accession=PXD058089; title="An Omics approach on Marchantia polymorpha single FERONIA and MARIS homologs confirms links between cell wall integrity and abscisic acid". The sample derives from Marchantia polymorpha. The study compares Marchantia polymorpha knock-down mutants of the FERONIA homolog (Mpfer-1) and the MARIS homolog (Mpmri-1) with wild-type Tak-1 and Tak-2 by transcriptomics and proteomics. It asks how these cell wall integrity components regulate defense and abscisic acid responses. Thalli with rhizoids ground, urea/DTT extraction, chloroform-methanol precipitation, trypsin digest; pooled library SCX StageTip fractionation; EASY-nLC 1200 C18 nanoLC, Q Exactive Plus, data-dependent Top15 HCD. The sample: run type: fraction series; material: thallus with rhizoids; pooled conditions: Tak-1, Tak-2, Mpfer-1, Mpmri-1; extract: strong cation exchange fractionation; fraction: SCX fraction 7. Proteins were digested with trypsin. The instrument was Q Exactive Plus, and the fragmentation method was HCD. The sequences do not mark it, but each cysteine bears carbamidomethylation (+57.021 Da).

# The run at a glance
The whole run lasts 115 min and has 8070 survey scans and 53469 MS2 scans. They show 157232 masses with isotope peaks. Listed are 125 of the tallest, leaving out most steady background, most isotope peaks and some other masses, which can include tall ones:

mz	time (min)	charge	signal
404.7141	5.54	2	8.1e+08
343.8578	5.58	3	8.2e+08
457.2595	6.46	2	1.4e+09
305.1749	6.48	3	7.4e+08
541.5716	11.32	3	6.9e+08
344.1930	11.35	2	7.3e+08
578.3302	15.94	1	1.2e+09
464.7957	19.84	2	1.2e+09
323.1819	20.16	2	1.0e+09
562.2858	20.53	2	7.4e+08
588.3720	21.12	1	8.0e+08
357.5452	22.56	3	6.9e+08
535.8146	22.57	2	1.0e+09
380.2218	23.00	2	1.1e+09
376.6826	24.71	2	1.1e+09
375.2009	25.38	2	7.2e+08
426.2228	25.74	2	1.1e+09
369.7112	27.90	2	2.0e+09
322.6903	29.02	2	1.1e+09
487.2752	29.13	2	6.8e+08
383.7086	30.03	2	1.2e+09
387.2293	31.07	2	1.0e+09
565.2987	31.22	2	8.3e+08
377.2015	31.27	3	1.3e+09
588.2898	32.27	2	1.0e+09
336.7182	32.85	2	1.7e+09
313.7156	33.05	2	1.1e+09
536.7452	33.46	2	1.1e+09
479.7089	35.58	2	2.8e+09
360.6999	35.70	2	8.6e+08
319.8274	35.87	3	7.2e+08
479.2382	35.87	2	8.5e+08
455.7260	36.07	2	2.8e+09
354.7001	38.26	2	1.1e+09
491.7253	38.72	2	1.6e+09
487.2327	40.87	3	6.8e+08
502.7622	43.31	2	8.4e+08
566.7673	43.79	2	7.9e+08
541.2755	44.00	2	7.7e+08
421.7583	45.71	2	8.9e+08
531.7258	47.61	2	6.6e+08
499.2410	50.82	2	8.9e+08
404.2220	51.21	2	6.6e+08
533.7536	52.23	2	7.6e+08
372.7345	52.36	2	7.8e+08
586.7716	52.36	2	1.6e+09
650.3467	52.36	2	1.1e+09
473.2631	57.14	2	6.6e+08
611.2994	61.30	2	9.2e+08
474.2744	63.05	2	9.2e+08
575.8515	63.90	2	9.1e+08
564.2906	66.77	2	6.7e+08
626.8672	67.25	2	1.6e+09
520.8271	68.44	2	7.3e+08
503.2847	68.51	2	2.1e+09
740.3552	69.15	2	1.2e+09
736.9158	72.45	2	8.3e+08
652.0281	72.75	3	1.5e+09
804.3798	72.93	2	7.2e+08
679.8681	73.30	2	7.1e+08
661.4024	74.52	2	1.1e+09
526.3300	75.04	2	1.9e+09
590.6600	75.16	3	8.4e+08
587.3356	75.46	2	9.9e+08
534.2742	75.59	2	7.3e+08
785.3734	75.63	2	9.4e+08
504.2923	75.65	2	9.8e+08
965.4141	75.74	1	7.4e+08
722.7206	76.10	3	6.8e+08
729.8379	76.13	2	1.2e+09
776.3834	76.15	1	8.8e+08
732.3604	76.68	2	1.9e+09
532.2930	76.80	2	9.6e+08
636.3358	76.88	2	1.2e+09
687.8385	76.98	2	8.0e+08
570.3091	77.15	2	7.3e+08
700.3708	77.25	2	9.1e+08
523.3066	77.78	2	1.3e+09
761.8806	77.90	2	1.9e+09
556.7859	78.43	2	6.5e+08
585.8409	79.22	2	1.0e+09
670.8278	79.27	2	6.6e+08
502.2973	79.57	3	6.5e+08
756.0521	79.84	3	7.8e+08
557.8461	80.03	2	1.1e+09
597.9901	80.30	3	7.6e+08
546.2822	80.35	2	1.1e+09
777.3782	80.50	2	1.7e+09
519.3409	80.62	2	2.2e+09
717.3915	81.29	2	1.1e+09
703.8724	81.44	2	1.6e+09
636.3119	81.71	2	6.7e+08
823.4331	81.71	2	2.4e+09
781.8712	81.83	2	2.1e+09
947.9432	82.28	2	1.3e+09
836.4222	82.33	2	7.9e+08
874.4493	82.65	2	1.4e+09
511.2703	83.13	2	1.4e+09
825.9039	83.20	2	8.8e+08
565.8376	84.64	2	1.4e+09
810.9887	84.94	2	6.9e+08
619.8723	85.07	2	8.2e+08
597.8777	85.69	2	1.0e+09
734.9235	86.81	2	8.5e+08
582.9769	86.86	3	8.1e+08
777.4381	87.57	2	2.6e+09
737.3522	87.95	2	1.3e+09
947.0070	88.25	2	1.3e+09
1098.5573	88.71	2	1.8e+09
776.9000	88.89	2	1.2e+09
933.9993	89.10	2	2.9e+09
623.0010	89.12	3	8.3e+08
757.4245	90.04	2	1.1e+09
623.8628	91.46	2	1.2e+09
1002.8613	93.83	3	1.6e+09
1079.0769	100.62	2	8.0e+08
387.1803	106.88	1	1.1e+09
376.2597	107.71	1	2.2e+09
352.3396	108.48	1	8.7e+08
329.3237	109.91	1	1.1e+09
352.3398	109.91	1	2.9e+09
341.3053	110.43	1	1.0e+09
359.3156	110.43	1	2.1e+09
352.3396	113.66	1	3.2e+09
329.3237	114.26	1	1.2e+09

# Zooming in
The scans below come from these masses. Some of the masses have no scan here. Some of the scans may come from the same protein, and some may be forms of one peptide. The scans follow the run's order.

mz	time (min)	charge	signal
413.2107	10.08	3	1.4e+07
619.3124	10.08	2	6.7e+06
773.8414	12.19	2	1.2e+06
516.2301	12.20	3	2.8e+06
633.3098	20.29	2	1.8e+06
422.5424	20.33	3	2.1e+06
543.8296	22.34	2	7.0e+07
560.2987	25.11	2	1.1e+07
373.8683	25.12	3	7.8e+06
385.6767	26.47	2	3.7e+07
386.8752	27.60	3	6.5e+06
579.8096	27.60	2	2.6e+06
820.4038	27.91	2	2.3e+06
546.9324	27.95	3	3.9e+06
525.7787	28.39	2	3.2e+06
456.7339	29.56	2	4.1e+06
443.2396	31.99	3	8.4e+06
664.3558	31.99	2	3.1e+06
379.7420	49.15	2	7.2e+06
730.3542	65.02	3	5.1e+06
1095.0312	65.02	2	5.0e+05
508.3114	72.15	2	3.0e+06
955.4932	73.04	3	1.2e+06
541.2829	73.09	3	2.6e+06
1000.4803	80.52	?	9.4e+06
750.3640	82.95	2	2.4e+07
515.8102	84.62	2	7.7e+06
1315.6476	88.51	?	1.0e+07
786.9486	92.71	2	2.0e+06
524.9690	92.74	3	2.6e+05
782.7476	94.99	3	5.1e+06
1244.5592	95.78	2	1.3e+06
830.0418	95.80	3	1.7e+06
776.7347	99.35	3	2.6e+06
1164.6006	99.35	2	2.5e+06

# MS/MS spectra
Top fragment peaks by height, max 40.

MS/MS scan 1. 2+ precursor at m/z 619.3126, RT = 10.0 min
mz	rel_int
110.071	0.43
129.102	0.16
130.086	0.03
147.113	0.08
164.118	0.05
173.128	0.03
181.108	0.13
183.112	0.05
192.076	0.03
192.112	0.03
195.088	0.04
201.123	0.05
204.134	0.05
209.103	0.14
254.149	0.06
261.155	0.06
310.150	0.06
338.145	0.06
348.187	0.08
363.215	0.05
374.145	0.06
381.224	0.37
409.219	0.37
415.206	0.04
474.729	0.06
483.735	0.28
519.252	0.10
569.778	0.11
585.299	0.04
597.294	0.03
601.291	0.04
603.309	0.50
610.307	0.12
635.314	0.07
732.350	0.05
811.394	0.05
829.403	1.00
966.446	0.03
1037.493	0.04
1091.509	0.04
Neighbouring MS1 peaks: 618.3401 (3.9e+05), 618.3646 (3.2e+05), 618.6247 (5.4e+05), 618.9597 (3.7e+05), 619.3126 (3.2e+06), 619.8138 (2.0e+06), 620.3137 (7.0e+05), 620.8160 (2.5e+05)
Likeliest peptide: VTAHPEPGTSGGK, near certain, 99%
What each peak is: 110.071 [imm(H)], 129.102 [y1-H2O], 130.086 [y1-NH3], 147.113 [y1], 173.128 [a2], 181.108 [internal-AH-CO], 183.112 [b2-H2O], 201.123 [b2], 204.134 [y2], 209.103 [internal-AH], 254.149 [b3-H2O], 261.155 [y3], 310.150 [internal-TAH], 348.187 [y4], 381.224 [a4], 409.219 [b4], 415.206 [y9++], 474.729 [y10-H2O++], 483.735 [y10++], 519.252 [y11++], 569.778 [y12++], 585.299 [y7-H2O], 603.309 [y7], 610.307 [precursor-H2O++], 635.314 [b6], 732.350 [y8], 811.394 [y9-H2O], 829.403 [y9], 1037.493 [y11], 1091.509 [b12]

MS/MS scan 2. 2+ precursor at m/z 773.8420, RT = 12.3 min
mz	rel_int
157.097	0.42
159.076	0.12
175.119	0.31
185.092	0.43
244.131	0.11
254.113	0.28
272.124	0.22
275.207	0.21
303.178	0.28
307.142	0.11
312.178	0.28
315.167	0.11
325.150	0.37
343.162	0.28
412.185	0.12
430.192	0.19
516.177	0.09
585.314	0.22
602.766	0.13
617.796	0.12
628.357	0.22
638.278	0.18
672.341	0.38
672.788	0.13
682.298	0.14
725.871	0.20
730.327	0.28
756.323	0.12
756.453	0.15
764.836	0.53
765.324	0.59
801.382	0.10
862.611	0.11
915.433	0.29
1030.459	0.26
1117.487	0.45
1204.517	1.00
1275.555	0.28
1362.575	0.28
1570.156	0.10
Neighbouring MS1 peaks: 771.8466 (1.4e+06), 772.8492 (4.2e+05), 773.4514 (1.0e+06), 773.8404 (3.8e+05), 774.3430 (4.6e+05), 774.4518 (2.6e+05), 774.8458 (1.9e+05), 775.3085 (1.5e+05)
Likeliest peptide: SPSASSDNESSSVHR, near certain, 99%
What each peak is: 157.097 [a2], 159.076 [internal-SA], 175.119 [y1], 185.092 [b2], 244.131 [a3], 254.113 [b3-H2O], 272.124 [b3], 312.178 [y2], 315.167 [a4], 325.150 [b4-H2O], 343.162 [b4], 412.185 [b5-H2O], 430.192 [b5], 585.314 [y5], 602.766 [y11++], 638.278 [y12++], 672.341 [y6], 672.788 [y13-H2O++], 730.327 [y14++], 764.836 [precursor-H2O++], 765.324 [precursor-NH3++], 801.382 [y7], 915.433 [y8], 1030.459 [y9], 1117.487 [y10], 1204.517 [y11], 1275.555 [y12], 1362.575 [y13]

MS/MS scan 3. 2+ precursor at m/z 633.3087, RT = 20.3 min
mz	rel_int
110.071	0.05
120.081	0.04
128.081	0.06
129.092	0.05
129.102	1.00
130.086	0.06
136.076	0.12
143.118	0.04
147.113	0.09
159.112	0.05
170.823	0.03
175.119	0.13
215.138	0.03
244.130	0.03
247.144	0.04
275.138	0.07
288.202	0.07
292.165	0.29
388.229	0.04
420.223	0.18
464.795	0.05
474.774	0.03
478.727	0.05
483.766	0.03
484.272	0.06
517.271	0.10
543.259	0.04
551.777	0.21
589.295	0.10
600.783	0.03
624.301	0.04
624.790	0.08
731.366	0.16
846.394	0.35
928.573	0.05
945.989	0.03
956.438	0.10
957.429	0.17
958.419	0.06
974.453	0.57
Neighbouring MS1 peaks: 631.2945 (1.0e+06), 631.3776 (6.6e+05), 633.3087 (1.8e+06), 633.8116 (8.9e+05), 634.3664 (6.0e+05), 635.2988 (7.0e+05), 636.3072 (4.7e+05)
Likeliest peptide: YKQDVDEVNR, near certain, 99%
What each peak is: 136.076 [imm(Y)], 175.119 [y1], 275.138 [b2-NH3], 292.165 [b2], 388.229 [y3], 420.223 [b3], 478.727 [y8-H2O++], 517.271 [y4], 543.259 [y9-NH3++], 551.777 [y9++], 624.301 [precursor-H2O++], 624.790 [precursor-NH3++], 731.366 [y6], 846.394 [y7], 956.438 [y8-H2O], 957.429 [y8-NH3], 974.453 [y8]

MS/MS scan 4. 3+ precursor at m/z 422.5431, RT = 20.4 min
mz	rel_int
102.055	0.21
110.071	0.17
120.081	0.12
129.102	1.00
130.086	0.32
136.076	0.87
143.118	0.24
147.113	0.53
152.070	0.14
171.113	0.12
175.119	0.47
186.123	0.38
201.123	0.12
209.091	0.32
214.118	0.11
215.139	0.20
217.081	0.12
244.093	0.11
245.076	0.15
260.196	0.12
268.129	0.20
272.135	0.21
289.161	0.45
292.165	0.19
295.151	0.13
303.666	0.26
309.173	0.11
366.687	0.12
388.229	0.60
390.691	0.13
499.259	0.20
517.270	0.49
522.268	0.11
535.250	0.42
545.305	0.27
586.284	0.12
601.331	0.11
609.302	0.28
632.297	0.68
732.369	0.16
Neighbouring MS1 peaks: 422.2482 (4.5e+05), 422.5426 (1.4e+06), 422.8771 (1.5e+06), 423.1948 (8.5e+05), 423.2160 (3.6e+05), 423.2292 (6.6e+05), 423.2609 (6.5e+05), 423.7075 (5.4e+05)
Same neutral mass as scan 3, at another charge and at about the same time. Recurring here: that scan's b2, y1, y3 and y4.
Likeliest peptide: YKQDVDEVNR, near certain, 99%
What each peak is: 102.055 [imm(E)], 136.076 [imm(Y)], 175.119 [y1], 186.123 [internal-VN-CO], 214.118 [internal-VN], 217.081 [internal-DE-CO], 244.093 [internal-QD], 245.076 [internal-DE], 268.129 [b4++], 272.135 [y2-NH3], 289.161 [y2], 292.165 [b2], 388.229 [y3], 499.259 [y4-H2O], 517.270 [y4], 535.250 [b4], 632.297 [y5]

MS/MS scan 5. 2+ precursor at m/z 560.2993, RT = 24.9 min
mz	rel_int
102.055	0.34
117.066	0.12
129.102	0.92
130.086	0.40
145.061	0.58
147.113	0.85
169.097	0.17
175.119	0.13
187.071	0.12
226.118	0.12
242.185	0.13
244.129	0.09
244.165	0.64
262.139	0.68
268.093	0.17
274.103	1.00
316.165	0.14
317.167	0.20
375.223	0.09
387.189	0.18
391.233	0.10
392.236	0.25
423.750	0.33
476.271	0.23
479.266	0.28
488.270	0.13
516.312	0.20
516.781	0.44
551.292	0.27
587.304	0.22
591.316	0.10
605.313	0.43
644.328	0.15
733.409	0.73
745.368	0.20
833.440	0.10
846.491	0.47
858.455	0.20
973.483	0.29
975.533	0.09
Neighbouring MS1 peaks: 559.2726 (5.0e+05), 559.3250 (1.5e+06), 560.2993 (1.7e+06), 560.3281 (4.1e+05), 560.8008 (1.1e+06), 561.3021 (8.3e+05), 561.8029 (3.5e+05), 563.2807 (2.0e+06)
Likeliest peptide: SGELKETLDK, near certain, 99%
What each peak is: 102.055 [imm(E)], 117.066 [a2], 129.102 [y1-H2O], 130.086 [y1-NH3], 145.061 [b2], 147.113 [y1], 187.071 [internal-GE], 242.185 [internal-LK], 244.129 [y2-H2O], 262.139 [y2], 274.103 [b3], 375.223 [y3], 387.189 [b4], 423.750 [y7++], 476.271 [y4], 479.266 [y8-H2O++], 488.270 [y8++], 516.781 [y9++], 551.292 [precursor-H2O++], 587.304 [y5-H2O], 605.313 [y5], 644.328 [b6], 733.409 [y6], 745.368 [b7], 846.491 [y7], 858.455 [b8], 973.483 [b9], 975.533 [y8]

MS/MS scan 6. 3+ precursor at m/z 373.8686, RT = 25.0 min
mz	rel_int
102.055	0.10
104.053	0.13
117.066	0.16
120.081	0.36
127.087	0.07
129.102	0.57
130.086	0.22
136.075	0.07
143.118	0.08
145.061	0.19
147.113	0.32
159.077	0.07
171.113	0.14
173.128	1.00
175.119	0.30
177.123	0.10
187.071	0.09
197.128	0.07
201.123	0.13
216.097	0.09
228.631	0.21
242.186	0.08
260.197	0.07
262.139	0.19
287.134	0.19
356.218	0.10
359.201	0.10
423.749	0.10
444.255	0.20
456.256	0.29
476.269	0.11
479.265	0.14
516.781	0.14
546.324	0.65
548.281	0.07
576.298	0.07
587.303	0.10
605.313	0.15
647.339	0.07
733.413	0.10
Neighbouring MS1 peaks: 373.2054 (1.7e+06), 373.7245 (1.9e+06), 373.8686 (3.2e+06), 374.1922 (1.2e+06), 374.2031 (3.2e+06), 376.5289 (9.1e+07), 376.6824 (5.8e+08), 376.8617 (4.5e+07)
The same neutral mass as scan 5, at another charge and at about the same time. Recurring here: that scan's b2, y1, y2, y4, y5, y6, y7++ and y9++.
Likeliest peptide: SGELKETLDK, near certain, 99%
What each peak is: 102.055 [imm(E)], 117.066 [a2], 129.102 [y1-H2O], 130.086 [y1-NH3], 145.061 [b2], 147.113 [y1], 262.139 [y2], 423.749 [y7++], 476.269 [y4], 479.265 [y8-H2O++], 516.781 [y9++], 587.303 [y5-H2O], 605.313 [y5], 733.413 [y6]

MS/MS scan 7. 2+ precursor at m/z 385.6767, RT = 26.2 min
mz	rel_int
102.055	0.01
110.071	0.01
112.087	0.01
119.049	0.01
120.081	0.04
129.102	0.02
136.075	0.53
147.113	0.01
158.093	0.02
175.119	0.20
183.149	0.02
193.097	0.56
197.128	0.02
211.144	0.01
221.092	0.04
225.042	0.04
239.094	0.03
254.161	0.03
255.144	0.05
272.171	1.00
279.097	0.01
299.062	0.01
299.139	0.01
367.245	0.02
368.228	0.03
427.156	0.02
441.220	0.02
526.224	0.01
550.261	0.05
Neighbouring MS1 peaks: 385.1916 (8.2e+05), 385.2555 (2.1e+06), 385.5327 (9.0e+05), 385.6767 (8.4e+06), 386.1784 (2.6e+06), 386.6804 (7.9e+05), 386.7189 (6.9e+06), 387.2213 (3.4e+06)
Likeliest peptide: unidentified

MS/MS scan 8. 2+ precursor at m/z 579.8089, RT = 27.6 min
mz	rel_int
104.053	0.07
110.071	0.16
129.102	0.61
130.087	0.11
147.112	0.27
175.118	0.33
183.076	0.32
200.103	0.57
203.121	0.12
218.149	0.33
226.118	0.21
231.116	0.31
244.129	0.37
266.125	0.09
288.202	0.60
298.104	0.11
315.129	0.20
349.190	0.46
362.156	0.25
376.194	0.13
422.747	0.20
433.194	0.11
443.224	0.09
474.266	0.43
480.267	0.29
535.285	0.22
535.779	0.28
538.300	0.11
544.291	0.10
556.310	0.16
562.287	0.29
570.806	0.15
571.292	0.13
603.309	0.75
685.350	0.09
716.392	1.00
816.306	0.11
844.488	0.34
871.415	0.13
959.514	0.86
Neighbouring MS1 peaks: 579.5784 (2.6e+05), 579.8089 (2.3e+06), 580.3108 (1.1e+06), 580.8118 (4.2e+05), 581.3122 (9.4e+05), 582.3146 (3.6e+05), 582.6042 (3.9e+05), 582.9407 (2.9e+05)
Likeliest peptide: AQDKLEGEIR, near certain, 99%
What each peak is: 175.118 [y1], 183.076 [b2-NH3], 200.103 [b2], 244.129 [internal-DK], 288.202 [y2], 298.104 [b3-NH3], 315.129 [b3], 422.747 [y7++], 443.224 [b4], 474.266 [y4], 535.285 [y9-H2O++], 535.779 [y9-NH3++], 538.300 [b5-H2O], 544.291 [y9++], 556.310 [b5], 570.806 [precursor-H2O++], 571.292 [precursor-NH3++], 603.309 [y5], 685.350 [b6], 716.392 [y6], 844.488 [y7], 871.415 [b8], 959.514 [y8]

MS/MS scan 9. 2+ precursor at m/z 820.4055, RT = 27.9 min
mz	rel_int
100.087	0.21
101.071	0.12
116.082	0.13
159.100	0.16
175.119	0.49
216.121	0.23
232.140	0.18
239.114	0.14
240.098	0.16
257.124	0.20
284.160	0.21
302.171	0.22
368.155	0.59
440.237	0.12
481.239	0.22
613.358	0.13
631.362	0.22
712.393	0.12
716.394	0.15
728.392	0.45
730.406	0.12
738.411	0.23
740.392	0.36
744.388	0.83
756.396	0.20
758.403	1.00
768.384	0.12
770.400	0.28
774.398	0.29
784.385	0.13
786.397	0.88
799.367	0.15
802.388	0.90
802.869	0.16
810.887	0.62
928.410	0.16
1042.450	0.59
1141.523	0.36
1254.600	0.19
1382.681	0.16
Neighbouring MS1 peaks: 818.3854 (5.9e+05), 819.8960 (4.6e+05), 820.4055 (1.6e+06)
Likeliest peptide: QQQLVNEETEAHGR with an M+1 precursor, very likely, 90%
What each peak is: 101.071 [a1], 175.119 [y1], 232.140 [y2], 239.114 [b2-H2O], 240.098 [b2-NH3], 257.124 [b2], 368.155 [b3-NH3], 440.237 [y4], 481.239 [b4-NH3], 799.367 [y7], 810.887 [precursor-H2O++], 928.410 [y8], 1042.450 [y9], 1141.523 [y10], 1254.600 [y11]

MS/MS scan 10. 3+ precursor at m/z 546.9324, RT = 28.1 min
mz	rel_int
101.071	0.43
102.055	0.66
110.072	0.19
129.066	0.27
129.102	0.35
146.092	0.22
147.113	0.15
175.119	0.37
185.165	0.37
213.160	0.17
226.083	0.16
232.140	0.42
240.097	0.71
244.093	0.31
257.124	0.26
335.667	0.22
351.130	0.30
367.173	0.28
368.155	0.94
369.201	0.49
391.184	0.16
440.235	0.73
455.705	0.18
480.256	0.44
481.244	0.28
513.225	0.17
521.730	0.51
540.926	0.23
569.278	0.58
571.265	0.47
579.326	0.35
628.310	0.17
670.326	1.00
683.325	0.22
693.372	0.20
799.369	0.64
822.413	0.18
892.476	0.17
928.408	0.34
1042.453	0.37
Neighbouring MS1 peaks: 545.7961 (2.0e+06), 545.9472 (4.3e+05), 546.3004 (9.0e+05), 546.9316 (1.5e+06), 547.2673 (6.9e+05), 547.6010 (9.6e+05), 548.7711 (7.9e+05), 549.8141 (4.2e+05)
Likeliest peptide: QQQLVNEETEAHGR, near certain, 99%
What each peak is: 101.071 [a1], 102.055 [imm(E)], 110.072 [imm(H)], 175.119 [y1], 185.165 [internal-LV-CO], 213.160 [internal-LV], 226.083 [internal-NE-H2O], 232.140 [y2], 240.097 [b2-NH3], 244.093 [internal-NE], 257.124 [b2], 335.667 [y6++], 367.173 [b3-H2O], 368.155 [b3-NH3], 369.201 [y3], 391.184 [y7-H2O++], 440.235 [y4], 455.705 [y8-H2O++], 480.256 [b4-H2O], 481.244 [b4-NH3], 521.730 [y9++], 540.926 [precursor-H2O+++], 569.278 [y5], 571.265 [y10++], 579.326 [b5-H2O], 670.326 [y6], 683.325 [y12-NH3++], 693.372 [b6-H2O], 799.369 [y7], 822.413 [b7-H2O], 928.408 [y8], 1042.453 [y9]

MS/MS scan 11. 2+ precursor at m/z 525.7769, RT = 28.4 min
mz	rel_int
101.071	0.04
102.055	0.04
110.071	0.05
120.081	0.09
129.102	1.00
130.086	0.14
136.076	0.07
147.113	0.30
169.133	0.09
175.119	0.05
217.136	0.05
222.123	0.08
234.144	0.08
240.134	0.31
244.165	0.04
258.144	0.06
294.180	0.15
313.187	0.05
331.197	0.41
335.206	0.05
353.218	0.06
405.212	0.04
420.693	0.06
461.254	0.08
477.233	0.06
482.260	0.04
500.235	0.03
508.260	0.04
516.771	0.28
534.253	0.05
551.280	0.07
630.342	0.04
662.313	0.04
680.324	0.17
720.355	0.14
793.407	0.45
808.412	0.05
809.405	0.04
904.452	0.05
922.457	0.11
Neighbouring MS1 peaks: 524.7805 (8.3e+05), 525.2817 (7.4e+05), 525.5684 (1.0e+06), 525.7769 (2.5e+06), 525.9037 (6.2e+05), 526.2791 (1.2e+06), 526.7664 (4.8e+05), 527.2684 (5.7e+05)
Likeliest peptide: EKLEQEFK, near certain, 99%
What each peak is: 101.071 [imm(Q)], 102.055 [a1], 120.081 [imm(F)], 129.102 [y1-H2O], 130.086 [y1-NH3], 147.113 [y1], 240.134 [b2-H2O], 258.144 [b2], 294.180 [y2], 353.218 [b3-H2O], 405.212 [y3-H2O], 461.254 [y7++], 482.260 [b4-H2O], 500.235 [internal-LEQE], 516.771 [precursor-H2O++], 534.253 [y4-NH3], 551.280 [y4], 662.313 [y5-H2O], 680.324 [y5], 793.407 [y6]

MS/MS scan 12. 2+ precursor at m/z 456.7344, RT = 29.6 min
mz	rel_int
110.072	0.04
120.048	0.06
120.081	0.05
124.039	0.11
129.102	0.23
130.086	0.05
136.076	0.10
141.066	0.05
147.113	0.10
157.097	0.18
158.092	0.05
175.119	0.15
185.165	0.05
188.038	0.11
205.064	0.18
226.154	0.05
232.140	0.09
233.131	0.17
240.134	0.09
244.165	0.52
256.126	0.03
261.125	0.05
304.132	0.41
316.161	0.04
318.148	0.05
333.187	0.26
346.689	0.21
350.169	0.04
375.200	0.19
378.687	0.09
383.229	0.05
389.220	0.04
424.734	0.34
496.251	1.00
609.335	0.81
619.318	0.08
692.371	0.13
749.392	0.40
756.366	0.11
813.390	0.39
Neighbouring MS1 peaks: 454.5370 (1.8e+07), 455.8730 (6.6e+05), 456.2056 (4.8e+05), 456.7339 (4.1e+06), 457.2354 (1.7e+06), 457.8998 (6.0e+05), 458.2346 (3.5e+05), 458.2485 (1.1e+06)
Likeliest peptide: VGM[Oxidation]IYTGR, near certain, 99%
What each peak is: 129.102 [a2], 136.076 [imm(Y)], 157.097 [b2], 158.092 [y1-NH3], 175.119 [y1], 205.064 [internal-GM[Oxidation]], 232.140 [y2], 233.131 [internal-M[Oxidation]I-CO], 240.134 [b3-CH4SO], 261.125 [internal-M[Oxidation]I], 304.132 [b3], 316.161 [y3-NH3], 318.148 [internal-GM[Oxidation]I], 333.187 [y3], 346.689 [y6-CH4SO++], 378.687 [y6++], 424.734 [precursor-CH4SO++], 496.251 [y4], 609.335 [y5], 692.371 [y6-CH4SO], 749.392 [y7-CH4SO], 756.366 [y6], 813.390 [y7]

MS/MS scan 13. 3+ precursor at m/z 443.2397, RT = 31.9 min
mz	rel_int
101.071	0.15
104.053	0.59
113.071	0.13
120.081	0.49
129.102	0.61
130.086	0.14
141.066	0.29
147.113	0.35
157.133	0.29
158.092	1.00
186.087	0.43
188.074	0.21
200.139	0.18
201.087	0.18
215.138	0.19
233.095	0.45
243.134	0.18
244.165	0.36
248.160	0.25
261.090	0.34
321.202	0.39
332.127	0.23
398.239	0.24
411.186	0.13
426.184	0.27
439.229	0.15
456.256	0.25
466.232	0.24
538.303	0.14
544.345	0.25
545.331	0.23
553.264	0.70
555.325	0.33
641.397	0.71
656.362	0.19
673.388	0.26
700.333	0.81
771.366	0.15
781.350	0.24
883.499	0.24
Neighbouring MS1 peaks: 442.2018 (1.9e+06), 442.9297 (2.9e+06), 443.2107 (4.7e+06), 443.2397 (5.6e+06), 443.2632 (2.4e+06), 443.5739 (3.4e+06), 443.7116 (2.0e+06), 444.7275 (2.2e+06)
Likeliest peptide: MEALGNAPTAKPK, near certain, 99%
What each peak is: 104.053 [imm(M)], 129.102 [y1-H2O], 130.086 [y1-NH3], 147.113 [y1], 233.095 [a2], 244.165 [y2], 261.090 [b2], 321.202 [y6++], 332.127 [b3], 398.239 [internal-PTAK], 544.345 [y5], 641.397 [y6], 883.499 [y9]
Probably mixed in: KAQQVVQVEAVK (3+, m/z 442.93): 200.139 [b2], 456.256 [b4], 545.331 [y5], 555.325 [b5], 673.388 [y6]

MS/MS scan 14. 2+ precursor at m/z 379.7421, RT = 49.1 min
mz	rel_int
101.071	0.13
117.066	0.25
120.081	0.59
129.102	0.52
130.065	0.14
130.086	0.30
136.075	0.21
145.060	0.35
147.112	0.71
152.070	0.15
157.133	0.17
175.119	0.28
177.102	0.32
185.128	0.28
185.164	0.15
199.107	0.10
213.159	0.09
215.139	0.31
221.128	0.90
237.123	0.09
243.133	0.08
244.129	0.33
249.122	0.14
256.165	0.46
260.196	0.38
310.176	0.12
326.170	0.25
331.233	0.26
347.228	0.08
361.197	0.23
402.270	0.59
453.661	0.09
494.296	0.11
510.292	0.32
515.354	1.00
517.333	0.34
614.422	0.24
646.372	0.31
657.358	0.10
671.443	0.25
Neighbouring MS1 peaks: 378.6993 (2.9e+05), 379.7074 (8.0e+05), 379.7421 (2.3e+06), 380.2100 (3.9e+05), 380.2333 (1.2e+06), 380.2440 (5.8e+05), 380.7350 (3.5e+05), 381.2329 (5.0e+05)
Likeliest peptide: SGVLAALK, near certain, 99%
What each peak is: 117.066 [a2], 129.102 [y1-H2O], 130.086 [y1-NH3], 145.060 [b2], 147.112 [y1], 244.129 [b3], 256.165 [internal-LAA], 260.196 [y2], 331.233 [y3], 402.270 [y4], 515.354 [y5], 614.422 [y6], 671.443 [y7]

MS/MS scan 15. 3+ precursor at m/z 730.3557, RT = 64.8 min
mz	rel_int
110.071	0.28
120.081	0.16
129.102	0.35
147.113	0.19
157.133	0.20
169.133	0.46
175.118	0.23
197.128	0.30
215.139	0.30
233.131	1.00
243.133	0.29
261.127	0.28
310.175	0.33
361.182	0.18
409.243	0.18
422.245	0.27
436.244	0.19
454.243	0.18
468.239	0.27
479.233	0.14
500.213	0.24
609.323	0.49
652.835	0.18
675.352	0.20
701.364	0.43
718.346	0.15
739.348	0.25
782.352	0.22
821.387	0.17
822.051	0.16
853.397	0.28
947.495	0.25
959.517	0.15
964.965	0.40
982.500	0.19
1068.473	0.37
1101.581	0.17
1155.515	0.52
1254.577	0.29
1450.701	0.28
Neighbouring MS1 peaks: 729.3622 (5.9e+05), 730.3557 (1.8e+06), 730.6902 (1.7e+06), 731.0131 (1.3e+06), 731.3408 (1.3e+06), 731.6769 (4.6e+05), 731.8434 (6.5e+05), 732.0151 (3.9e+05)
Likeliest peptide: M[Oxidation]LNLNHPVVSGGTADEEVYK, near certain, 99%
What each peak is: 110.071 [imm(H)], 129.102 [y1-H2O], 147.113 [y1], 197.128 [b2-CH4SO], 233.131 [a2], 261.127 [b2], 310.175 [y2], 409.243 [y3], 468.239 [b8++], 479.233 [internal-NLNH], 675.352 [b6-CH4SO], 739.348 [b6], 782.352 [y6], 853.397 [y7], 964.965 [y18++], 1068.473 [y10], 1155.515 [y11], 1254.577 [y12], 1450.701 [y14]

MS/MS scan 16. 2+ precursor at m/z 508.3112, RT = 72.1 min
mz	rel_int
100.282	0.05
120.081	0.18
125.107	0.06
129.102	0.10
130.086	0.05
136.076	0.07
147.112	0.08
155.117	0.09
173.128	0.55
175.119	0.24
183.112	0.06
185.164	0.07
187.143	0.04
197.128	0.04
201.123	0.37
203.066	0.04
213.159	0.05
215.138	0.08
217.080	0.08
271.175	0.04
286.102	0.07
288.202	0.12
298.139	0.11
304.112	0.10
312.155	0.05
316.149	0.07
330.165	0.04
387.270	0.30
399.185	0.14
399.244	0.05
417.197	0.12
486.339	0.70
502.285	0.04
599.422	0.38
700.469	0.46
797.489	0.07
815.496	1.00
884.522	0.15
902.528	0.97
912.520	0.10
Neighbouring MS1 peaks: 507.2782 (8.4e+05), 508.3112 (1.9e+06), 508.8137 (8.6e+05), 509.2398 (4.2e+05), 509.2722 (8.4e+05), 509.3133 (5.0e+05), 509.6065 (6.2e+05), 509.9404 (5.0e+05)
Likeliest peptide: LSDTLVVLR, near certain, 99%
What each peak is: 173.128 [a2], 175.119 [y1], 183.112 [b2-H2O], 185.164 [internal-LV-CO], 187.143 [internal-TL-CO], 197.128 [internal-TL-H2O], 201.123 [b2], 203.066 [internal-SD], 213.159 [internal-LV], 215.138 [internal-TL], 217.080 [internal-DT], 271.175 [y2-NH3], 286.102 [internal-SDT-H2O], 288.202 [y2], 298.139 [b3-H2O], 304.112 [internal-SDT], 312.155 [internal-DTL-H2O], 316.149 [b3], 330.165 [internal-DTL], 387.270 [y3], 399.185 [b4-H2O], 399.244 [y7-H2O++], 417.197 [b4], 486.339 [y4], 599.422 [y5], 700.469 [y6], 797.489 [y7-H2O], 815.496 [y7], 884.522 [y8-H2O], 902.528 [y8]

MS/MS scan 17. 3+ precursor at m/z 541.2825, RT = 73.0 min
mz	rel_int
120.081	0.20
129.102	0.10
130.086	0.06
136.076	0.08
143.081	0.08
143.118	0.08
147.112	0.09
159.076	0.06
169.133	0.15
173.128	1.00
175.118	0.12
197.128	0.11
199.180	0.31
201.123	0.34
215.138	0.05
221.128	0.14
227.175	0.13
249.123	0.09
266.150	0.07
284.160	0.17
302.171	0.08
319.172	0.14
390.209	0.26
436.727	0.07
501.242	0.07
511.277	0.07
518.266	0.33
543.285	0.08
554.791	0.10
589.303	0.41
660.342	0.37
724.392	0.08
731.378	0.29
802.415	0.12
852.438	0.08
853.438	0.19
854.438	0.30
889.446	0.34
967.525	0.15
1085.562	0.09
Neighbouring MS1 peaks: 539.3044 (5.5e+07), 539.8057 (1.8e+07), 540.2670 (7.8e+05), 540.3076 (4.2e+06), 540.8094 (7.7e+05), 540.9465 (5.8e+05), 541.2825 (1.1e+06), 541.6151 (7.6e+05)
Likeliest peptide: SITFSPVSAAAAQAGSR with an M+1 precursor, near certain, 99%
What each peak is: 120.081 [imm(F)], 143.081 [internal-AA], 159.076 [internal-SA], 169.133 [internal-PV-CO], 173.128 [a2], 175.118 [y1], 197.128 [internal-PV], 201.123 [b2], 215.138 [internal-IT], 221.128 [internal-TF-CO], 249.123 [internal-TF], 284.160 [b3-H2O], 302.171 [b3], 319.172 [y3], 390.209 [y4], 501.242 [y5-NH3], 518.266 [y5], 543.285 [y12++], 589.303 [y6], 660.342 [y7], 731.378 [y8], 802.415 [y9], 889.446 [y10], 1085.562 [y12]

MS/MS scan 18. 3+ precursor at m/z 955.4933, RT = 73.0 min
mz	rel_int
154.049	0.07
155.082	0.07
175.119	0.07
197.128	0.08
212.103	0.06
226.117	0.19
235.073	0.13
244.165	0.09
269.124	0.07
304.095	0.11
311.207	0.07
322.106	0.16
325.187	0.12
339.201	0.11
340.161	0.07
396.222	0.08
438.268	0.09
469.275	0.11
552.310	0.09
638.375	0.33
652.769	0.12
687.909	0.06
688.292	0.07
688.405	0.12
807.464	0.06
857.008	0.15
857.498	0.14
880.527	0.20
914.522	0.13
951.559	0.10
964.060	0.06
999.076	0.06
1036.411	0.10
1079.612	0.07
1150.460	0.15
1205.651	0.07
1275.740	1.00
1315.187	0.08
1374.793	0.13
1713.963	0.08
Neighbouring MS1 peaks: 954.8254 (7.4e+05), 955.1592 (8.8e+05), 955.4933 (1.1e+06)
Likeliest peptide: unknown

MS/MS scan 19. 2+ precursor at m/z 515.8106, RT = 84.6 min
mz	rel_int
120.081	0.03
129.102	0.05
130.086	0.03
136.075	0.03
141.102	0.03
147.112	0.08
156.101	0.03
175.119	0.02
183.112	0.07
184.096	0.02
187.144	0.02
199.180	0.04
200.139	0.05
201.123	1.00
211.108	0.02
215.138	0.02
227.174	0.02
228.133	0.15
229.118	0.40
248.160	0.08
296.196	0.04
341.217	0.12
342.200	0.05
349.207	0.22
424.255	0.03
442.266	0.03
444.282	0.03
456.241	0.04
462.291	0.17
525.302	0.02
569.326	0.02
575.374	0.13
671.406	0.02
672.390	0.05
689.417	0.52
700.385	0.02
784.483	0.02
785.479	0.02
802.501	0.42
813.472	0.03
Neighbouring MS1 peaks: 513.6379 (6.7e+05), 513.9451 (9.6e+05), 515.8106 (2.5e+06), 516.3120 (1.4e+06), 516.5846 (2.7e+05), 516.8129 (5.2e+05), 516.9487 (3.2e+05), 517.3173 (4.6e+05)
Likeliest peptide: DLINILTTK, near certain, 99%
What each peak is: 129.102 [y1-H2O], 130.086 [y1-NH3], 147.112 [y1], 187.144 [internal-LT-CO], 199.180 [internal-LI-CO], 200.139 [internal-IN-CO], 201.123 [a2], 211.108 [b2-H2O], 215.138 [internal-LT], 227.174 [internal-LI], 228.133 [internal-IN], 229.118 [b2], 248.160 [y2], 341.217 [internal-LIN], 342.200 [b3], 349.207 [y3], 442.266 [internal-NILT], 444.282 [y4-H2O], 456.241 [b4], 462.291 [y4], 569.326 [b5], 575.374 [y5], 671.406 [y6-H2O], 672.390 [y6-NH3], 689.417 [y6], 784.483 [y7-H2O], 785.479 [y7-NH3], 802.501 [y7]

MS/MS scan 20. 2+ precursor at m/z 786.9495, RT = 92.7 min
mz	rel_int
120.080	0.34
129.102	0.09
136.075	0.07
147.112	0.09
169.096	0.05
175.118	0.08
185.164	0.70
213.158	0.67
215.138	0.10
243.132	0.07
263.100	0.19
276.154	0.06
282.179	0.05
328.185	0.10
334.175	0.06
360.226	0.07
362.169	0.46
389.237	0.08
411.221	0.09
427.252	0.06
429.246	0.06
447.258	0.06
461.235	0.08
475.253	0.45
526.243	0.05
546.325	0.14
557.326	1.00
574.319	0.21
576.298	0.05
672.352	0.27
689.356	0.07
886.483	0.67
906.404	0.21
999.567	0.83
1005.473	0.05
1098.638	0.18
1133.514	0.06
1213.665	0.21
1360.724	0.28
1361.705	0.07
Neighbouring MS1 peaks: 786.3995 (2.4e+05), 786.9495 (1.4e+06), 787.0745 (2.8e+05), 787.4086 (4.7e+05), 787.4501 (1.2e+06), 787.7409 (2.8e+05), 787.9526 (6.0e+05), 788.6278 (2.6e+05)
Likeliest peptide: LVFDVITIDPALEK, near certain, 99%
What each peak is: 120.080 [imm(F)], 129.102 [y1-H2O], 147.112 [y1], 169.096 [internal-PA], 185.164 [a2], 213.158 [b2], 215.138 [internal-IT], 243.132 [internal-LE], 263.100 [internal-FD], 276.154 [y2], 282.179 [internal-PAL], 328.185 [internal-DVI], 360.226 [b3], 362.169 [internal-VFD], 389.237 [y3], 411.221 [internal-PALE], 447.258 [a4], 461.235 [internal-VFDV], 475.253 [b4], 546.325 [a5], 557.326 [y5], 574.319 [b5], 672.352 [y6], 886.483 [y8], 999.567 [y9], 1098.638 [y10], 1213.665 [y11], 1360.724 [y12]

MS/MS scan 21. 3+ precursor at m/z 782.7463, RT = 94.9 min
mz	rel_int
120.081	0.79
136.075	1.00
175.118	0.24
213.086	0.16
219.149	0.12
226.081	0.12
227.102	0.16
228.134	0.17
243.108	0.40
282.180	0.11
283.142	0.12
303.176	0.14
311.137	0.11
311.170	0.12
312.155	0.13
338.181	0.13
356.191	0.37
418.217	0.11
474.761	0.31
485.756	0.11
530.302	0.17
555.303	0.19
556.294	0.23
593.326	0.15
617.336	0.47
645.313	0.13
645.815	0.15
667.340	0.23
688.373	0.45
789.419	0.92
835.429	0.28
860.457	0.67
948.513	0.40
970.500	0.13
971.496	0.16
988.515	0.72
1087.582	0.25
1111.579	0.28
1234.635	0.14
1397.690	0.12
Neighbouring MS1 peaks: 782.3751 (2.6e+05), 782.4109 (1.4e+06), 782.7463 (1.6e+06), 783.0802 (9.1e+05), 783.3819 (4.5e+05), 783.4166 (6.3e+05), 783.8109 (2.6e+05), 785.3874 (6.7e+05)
Likeliest peptide: QNIPDVPAIYFVQATASNIQR with an M+1 precursor, near certain, 99%
What each peak is: 120.081 [imm(F)], 136.075 [imm(Y)], 175.118 [y1], 213.086 [internal-PD], 226.081 [b2-NH3], 228.134 [internal-NI], 243.108 [b2], 282.180 [internal-PAI], 283.142 [internal-YF-CO], 303.176 [y2], 311.137 [internal-YF], 312.155 [internal-PDV], 338.181 [b3-H2O], 356.191 [b3], 485.756 [y9-H2O++], 530.302 [y4], 593.326 [internal-PDVPAI], 617.336 [y5], 667.340 [b6], 688.373 [y6], 789.419 [y7], 835.429 [b8], 860.457 [y8], 948.513 [b9], 970.500 [y9-H2O], 971.496 [y9-NH3], 988.515 [y9], 1087.582 [y10], 1111.579 [b10]

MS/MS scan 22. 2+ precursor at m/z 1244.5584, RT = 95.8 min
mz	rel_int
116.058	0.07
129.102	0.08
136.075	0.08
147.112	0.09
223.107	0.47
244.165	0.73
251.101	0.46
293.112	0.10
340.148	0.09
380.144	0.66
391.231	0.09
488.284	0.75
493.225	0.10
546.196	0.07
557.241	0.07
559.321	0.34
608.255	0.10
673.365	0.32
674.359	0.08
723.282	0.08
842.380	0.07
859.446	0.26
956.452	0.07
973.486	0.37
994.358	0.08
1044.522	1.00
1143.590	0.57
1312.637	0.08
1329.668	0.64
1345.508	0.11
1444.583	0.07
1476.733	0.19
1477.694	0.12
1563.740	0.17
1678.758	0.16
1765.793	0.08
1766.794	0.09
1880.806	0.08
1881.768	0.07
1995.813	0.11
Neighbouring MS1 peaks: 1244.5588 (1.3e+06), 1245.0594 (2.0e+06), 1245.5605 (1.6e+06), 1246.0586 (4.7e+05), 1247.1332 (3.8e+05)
Likeliest peptide: SYELDDSDSFWVANWNAPFPK, near certain, 99%
What each peak is: 129.102 [y1-H2O], 136.075 [imm(Y)], 147.112 [y1], 223.107 [a2], 244.165 [y2], 251.101 [b2], 293.112 [internal-YE], 380.144 [b3], 391.231 [y3], 488.284 [y4], 493.225 [b4], 559.321 [y5], 608.255 [b5], 673.365 [y6], 723.282 [b6], 859.446 [y7], 956.452 [y8-NH3], 973.486 [y8], 994.358 [b9-H2O], 1044.522 [y9], 1143.590 [y10], 1312.637 [y11-NH3], 1329.668 [y11], 1345.508 [b11], 1444.583 [b12], 1476.733 [y12]

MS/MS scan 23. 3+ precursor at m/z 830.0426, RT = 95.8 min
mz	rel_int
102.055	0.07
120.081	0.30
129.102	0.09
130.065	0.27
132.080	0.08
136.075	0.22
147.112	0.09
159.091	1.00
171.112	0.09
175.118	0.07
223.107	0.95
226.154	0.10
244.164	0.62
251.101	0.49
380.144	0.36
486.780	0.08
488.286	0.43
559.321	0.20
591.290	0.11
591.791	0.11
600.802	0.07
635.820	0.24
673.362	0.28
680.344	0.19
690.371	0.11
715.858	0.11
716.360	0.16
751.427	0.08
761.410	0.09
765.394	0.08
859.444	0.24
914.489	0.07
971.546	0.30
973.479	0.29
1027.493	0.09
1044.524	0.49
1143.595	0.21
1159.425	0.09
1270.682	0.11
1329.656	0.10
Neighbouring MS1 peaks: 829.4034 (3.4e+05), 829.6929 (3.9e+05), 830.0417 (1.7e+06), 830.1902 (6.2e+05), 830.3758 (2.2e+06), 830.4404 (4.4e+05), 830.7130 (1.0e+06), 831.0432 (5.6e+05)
Same neutral mass as scan 22, at another charge and at about the same time. The peaks in common include scan 22's y4, y5, y6, y7, y8, y9, y10 and y11.
Likeliest peptide: SYELDDSDSFWVANWNAPFPK, near certain, 99%
What each peak is: 102.055 [imm(E)], 120.081 [imm(F)], 129.102 [y1-H2O], 136.075 [imm(Y)], 147.112 [y1], 159.091 [imm(W)], 171.112 [internal-VA], 223.107 [a2], 226.154 [y2-H2O], 244.164 [y2], 251.101 [b2], 380.144 [b3], 488.286 [y4], 559.321 [y5], 673.362 [y6], 859.444 [y7], 973.479 [y8], 1027.493 [y9-NH3], 1044.524 [y9], 1143.595 [y10], 1159.425 [b10], 1329.656 [y11]

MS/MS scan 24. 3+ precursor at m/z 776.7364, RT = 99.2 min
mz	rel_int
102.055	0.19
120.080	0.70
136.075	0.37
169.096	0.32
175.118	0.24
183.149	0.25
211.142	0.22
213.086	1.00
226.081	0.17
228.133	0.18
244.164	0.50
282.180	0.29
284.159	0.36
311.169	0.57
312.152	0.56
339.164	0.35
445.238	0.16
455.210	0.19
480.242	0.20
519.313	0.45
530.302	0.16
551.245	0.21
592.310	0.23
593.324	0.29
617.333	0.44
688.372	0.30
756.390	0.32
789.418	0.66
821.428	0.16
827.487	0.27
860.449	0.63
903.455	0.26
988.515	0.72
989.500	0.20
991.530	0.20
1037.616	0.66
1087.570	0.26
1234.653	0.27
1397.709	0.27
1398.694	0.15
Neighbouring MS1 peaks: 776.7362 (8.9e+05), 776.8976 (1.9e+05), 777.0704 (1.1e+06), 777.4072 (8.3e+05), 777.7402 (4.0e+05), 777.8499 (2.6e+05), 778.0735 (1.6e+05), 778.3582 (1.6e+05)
Likeliest peptide: [Gln->pyro-Glu]-QNIPDVPAIYFVQATASNIQR, near certain, 99%
What each peak is: 120.080 [imm(F)], 136.075 [imm(Y)], 169.096 [internal-PA], 175.118 [y1], 183.149 [internal-IP-CO], 211.142 [internal-IP], 213.086 [internal-PD], 226.081 [b2], 228.133 [internal-NI], 282.180 [internal-PAI], 311.169 [a3], 312.152 [internal-PDV], 339.164 [b3], 480.242 [internal-PDVPA], 530.302 [y4], 551.245 [b5], 592.310 [internal-PAIYF], 593.324 [internal-PDVPAI], 617.333 [y5], 688.372 [y6], 789.418 [y7], 860.449 [y8], 988.515 [y9], 1087.570 [y10], 1234.653 [y11], 1397.709 [y12]

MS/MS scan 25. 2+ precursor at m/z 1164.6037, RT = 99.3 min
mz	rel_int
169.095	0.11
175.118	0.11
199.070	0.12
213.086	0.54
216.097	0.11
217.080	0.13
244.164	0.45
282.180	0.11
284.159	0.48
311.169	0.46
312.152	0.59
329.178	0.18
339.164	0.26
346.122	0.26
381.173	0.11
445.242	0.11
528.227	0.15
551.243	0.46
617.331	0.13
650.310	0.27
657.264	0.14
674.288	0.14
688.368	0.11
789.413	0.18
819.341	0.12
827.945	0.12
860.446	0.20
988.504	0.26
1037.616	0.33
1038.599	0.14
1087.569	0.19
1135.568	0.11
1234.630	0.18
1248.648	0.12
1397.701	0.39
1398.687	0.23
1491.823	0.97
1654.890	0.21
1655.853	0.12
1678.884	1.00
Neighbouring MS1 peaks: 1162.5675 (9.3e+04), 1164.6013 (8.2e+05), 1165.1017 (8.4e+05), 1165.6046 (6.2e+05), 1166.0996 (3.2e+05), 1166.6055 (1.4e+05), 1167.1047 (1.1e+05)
The same neutral mass as scan 24, at another charge and at about the same time. A modification may sit on another residue here, which would move the fragments between the two sites. The peaks in common include scan 24's y5, y6, y7, y8, y9, y10, y11 and y12.
Likeliest peptide: QN[Ammonia-loss]IPDVPAIYFVQATASNIQR, toss-up, 50%; alternatively Q[Ammonia-loss]NIPDVPAIYFVQATASNIQR, long shot, 25%; alternatively none of these, long shot, 25%
What each peak is (first sequence): 169.095 [internal-PA], 175.118 [y1], 213.086 [internal-PD], 282.180 [internal-PAI], 311.169 [a3], 312.152 [internal-PDV], 339.164 [b3], 445.242 [internal-PAIY], 551.243 [b5], 617.331 [y5], 650.310 [b6], 688.368 [y6], 789.413 [y7], 860.446 [y8], 988.504 [y9], 1087.569 [y10], 1234.630 [y11], 1397.701 [y12], 1678.884 [y15]

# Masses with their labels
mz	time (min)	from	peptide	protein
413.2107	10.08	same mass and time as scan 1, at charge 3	VTAHPEPGTSGGK	SM/Sec1-family protein (A0AAF6AWH8)
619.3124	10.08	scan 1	VTAHPEPGTSGGK	SM/Sec1-family protein (A0AAF6AWH8)
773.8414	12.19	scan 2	SPSASSDNESSSVHR	SM/Sec1-family protein (A0AAF6BPN0)
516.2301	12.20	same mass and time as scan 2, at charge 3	SPSASSDNESSSVHR	SM/Sec1-family protein (A0AAF6BPN0)
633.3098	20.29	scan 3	YKQDVDEVNR	SM/Sec1-family protein (A0AAF6AWH8)
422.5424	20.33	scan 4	YKQDVDEVNR	SM/Sec1-family protein (A0AAF6AWH8)
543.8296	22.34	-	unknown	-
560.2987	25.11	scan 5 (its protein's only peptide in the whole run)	SGELKETLDK	Glutaredoxin domain-containing protein (A0A176VIQ7) (rests on one peptide)
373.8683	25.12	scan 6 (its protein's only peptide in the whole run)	SGELKETLDK	Glutaredoxin domain-containing protein (A0A176VIQ7) (rests on one peptide)
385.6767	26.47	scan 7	unknown	-
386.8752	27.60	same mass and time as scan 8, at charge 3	AQDKLEGEIR	Structural maintenance of chromosomes protein (A0AAF6AVF5)
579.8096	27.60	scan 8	AQDKLEGEIR	Structural maintenance of chromosomes protein (A0AAF6AVF5)
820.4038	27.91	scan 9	QQQLVNEETEAHGR with an M+1 precursor	Structural maintenance of chromosomes protein (A0AAF6AVF5)
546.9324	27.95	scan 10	QQQLVNEETEAHGR	Structural maintenance of chromosomes protein (A0AAF6AVF5)
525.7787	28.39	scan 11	EKLEQEFK	Structural maintenance of chromosomes protein (A0AAF6AVF5)
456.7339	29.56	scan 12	VGM[Oxidation]IYTGR	FK506-binding protein (A0A176VMF6)
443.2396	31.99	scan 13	MEALGNAPTAKPK	FK506-binding protein (A0A176VMF6)
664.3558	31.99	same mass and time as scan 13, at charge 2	MEALGNAPTAKPK	FK506-binding protein (A0A176VMF6)
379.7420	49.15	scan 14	SGVLAALK	SM/Sec1-family protein (A0AAF6AWH8)
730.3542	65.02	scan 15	M[Oxidation]LNLNHPVVSGGTADEEVYK	SM/Sec1-family protein (A0AAF6AWH8)
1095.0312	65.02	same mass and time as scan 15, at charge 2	M[Oxidation]LNLNHPVVSGGTADEEVYK	SM/Sec1-family protein (A0AAF6AWH8)
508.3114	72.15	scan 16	LSDTLVVLR	Structural maintenance of chromosomes protein (A0AAF6AVF5)
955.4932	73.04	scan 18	unknown	-
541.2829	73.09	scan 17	SITFSPVSAAAAQAGSR with an M+1 precursor	SM/Sec1-family protein (A0AAF6AWH8)
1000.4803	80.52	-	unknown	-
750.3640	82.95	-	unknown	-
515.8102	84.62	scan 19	DLINILTTK	SM/Sec1-family protein (A0AAF6BPN0)
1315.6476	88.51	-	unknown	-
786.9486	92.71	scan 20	LVFDVITIDPALEK	Structural maintenance of chromosomes protein (A0AAF6AVF5)
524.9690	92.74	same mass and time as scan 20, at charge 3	LVFDVITIDPALEK	Structural maintenance of chromosomes protein (A0AAF6AVF5)
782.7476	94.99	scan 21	QNIPDVPAIYFVQATASNIQR with an M+1 precursor	SM/Sec1-family protein (A0AAF6AWH8)
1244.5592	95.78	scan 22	SYELDDSDSFWVANWNAPFPK	SM/Sec1-family protein (A0AAF6AWH8)
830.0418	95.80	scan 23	SYELDDSDSFWVANWNAPFPK	SM/Sec1-family protein (A0AAF6AWH8)
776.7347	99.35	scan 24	[Gln->pyro-Glu]-QNIPDVPAIYFVQATASNIQR	SM/Sec1-family protein (A0AAF6AWH8)
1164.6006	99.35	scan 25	QN[Ammonia-loss]IPDVPAIYFVQATASNIQR (uncertain)	SM/Sec1-family protein (A0AAF6AWH8), if the peptide is right

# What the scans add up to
- Scans 1, 3, 4, 14, 15, 17, 21, 22, 23 and 24: 7 peptides of SM/Sec1-family protein (Mp_3g02060, A0AAF6AWH8). These scans cover residues 16-35, 72-92, 276-288, 295-315, 327-336, 413-420 and 472-488 of its 620 residues. Scan 25 may belong here too.
- Scans 2 and 19: 2 peptides of SM/Sec1-family protein (Mp_6g07760, A0AAF6BPN0). These scans cover residues 405-413 and 528-542 of its 643 residues.
- Scans 8, 9, 10, 11, 16 and 20: 5 peptides of Structural maintenance of chromosomes protein (Mp_1g29090, A0AAF6AVF5). These scans cover residues 264-273, 427-440, 599-612, 840-848 and 981-988 of its 1220 residues.
- Scans 12 and 13: 2 peptides of FK506-binding protein (AXG93_3719s1300, A0A176VMF6). These scans cover residues 215-227 and 397-404 of its 482 residues.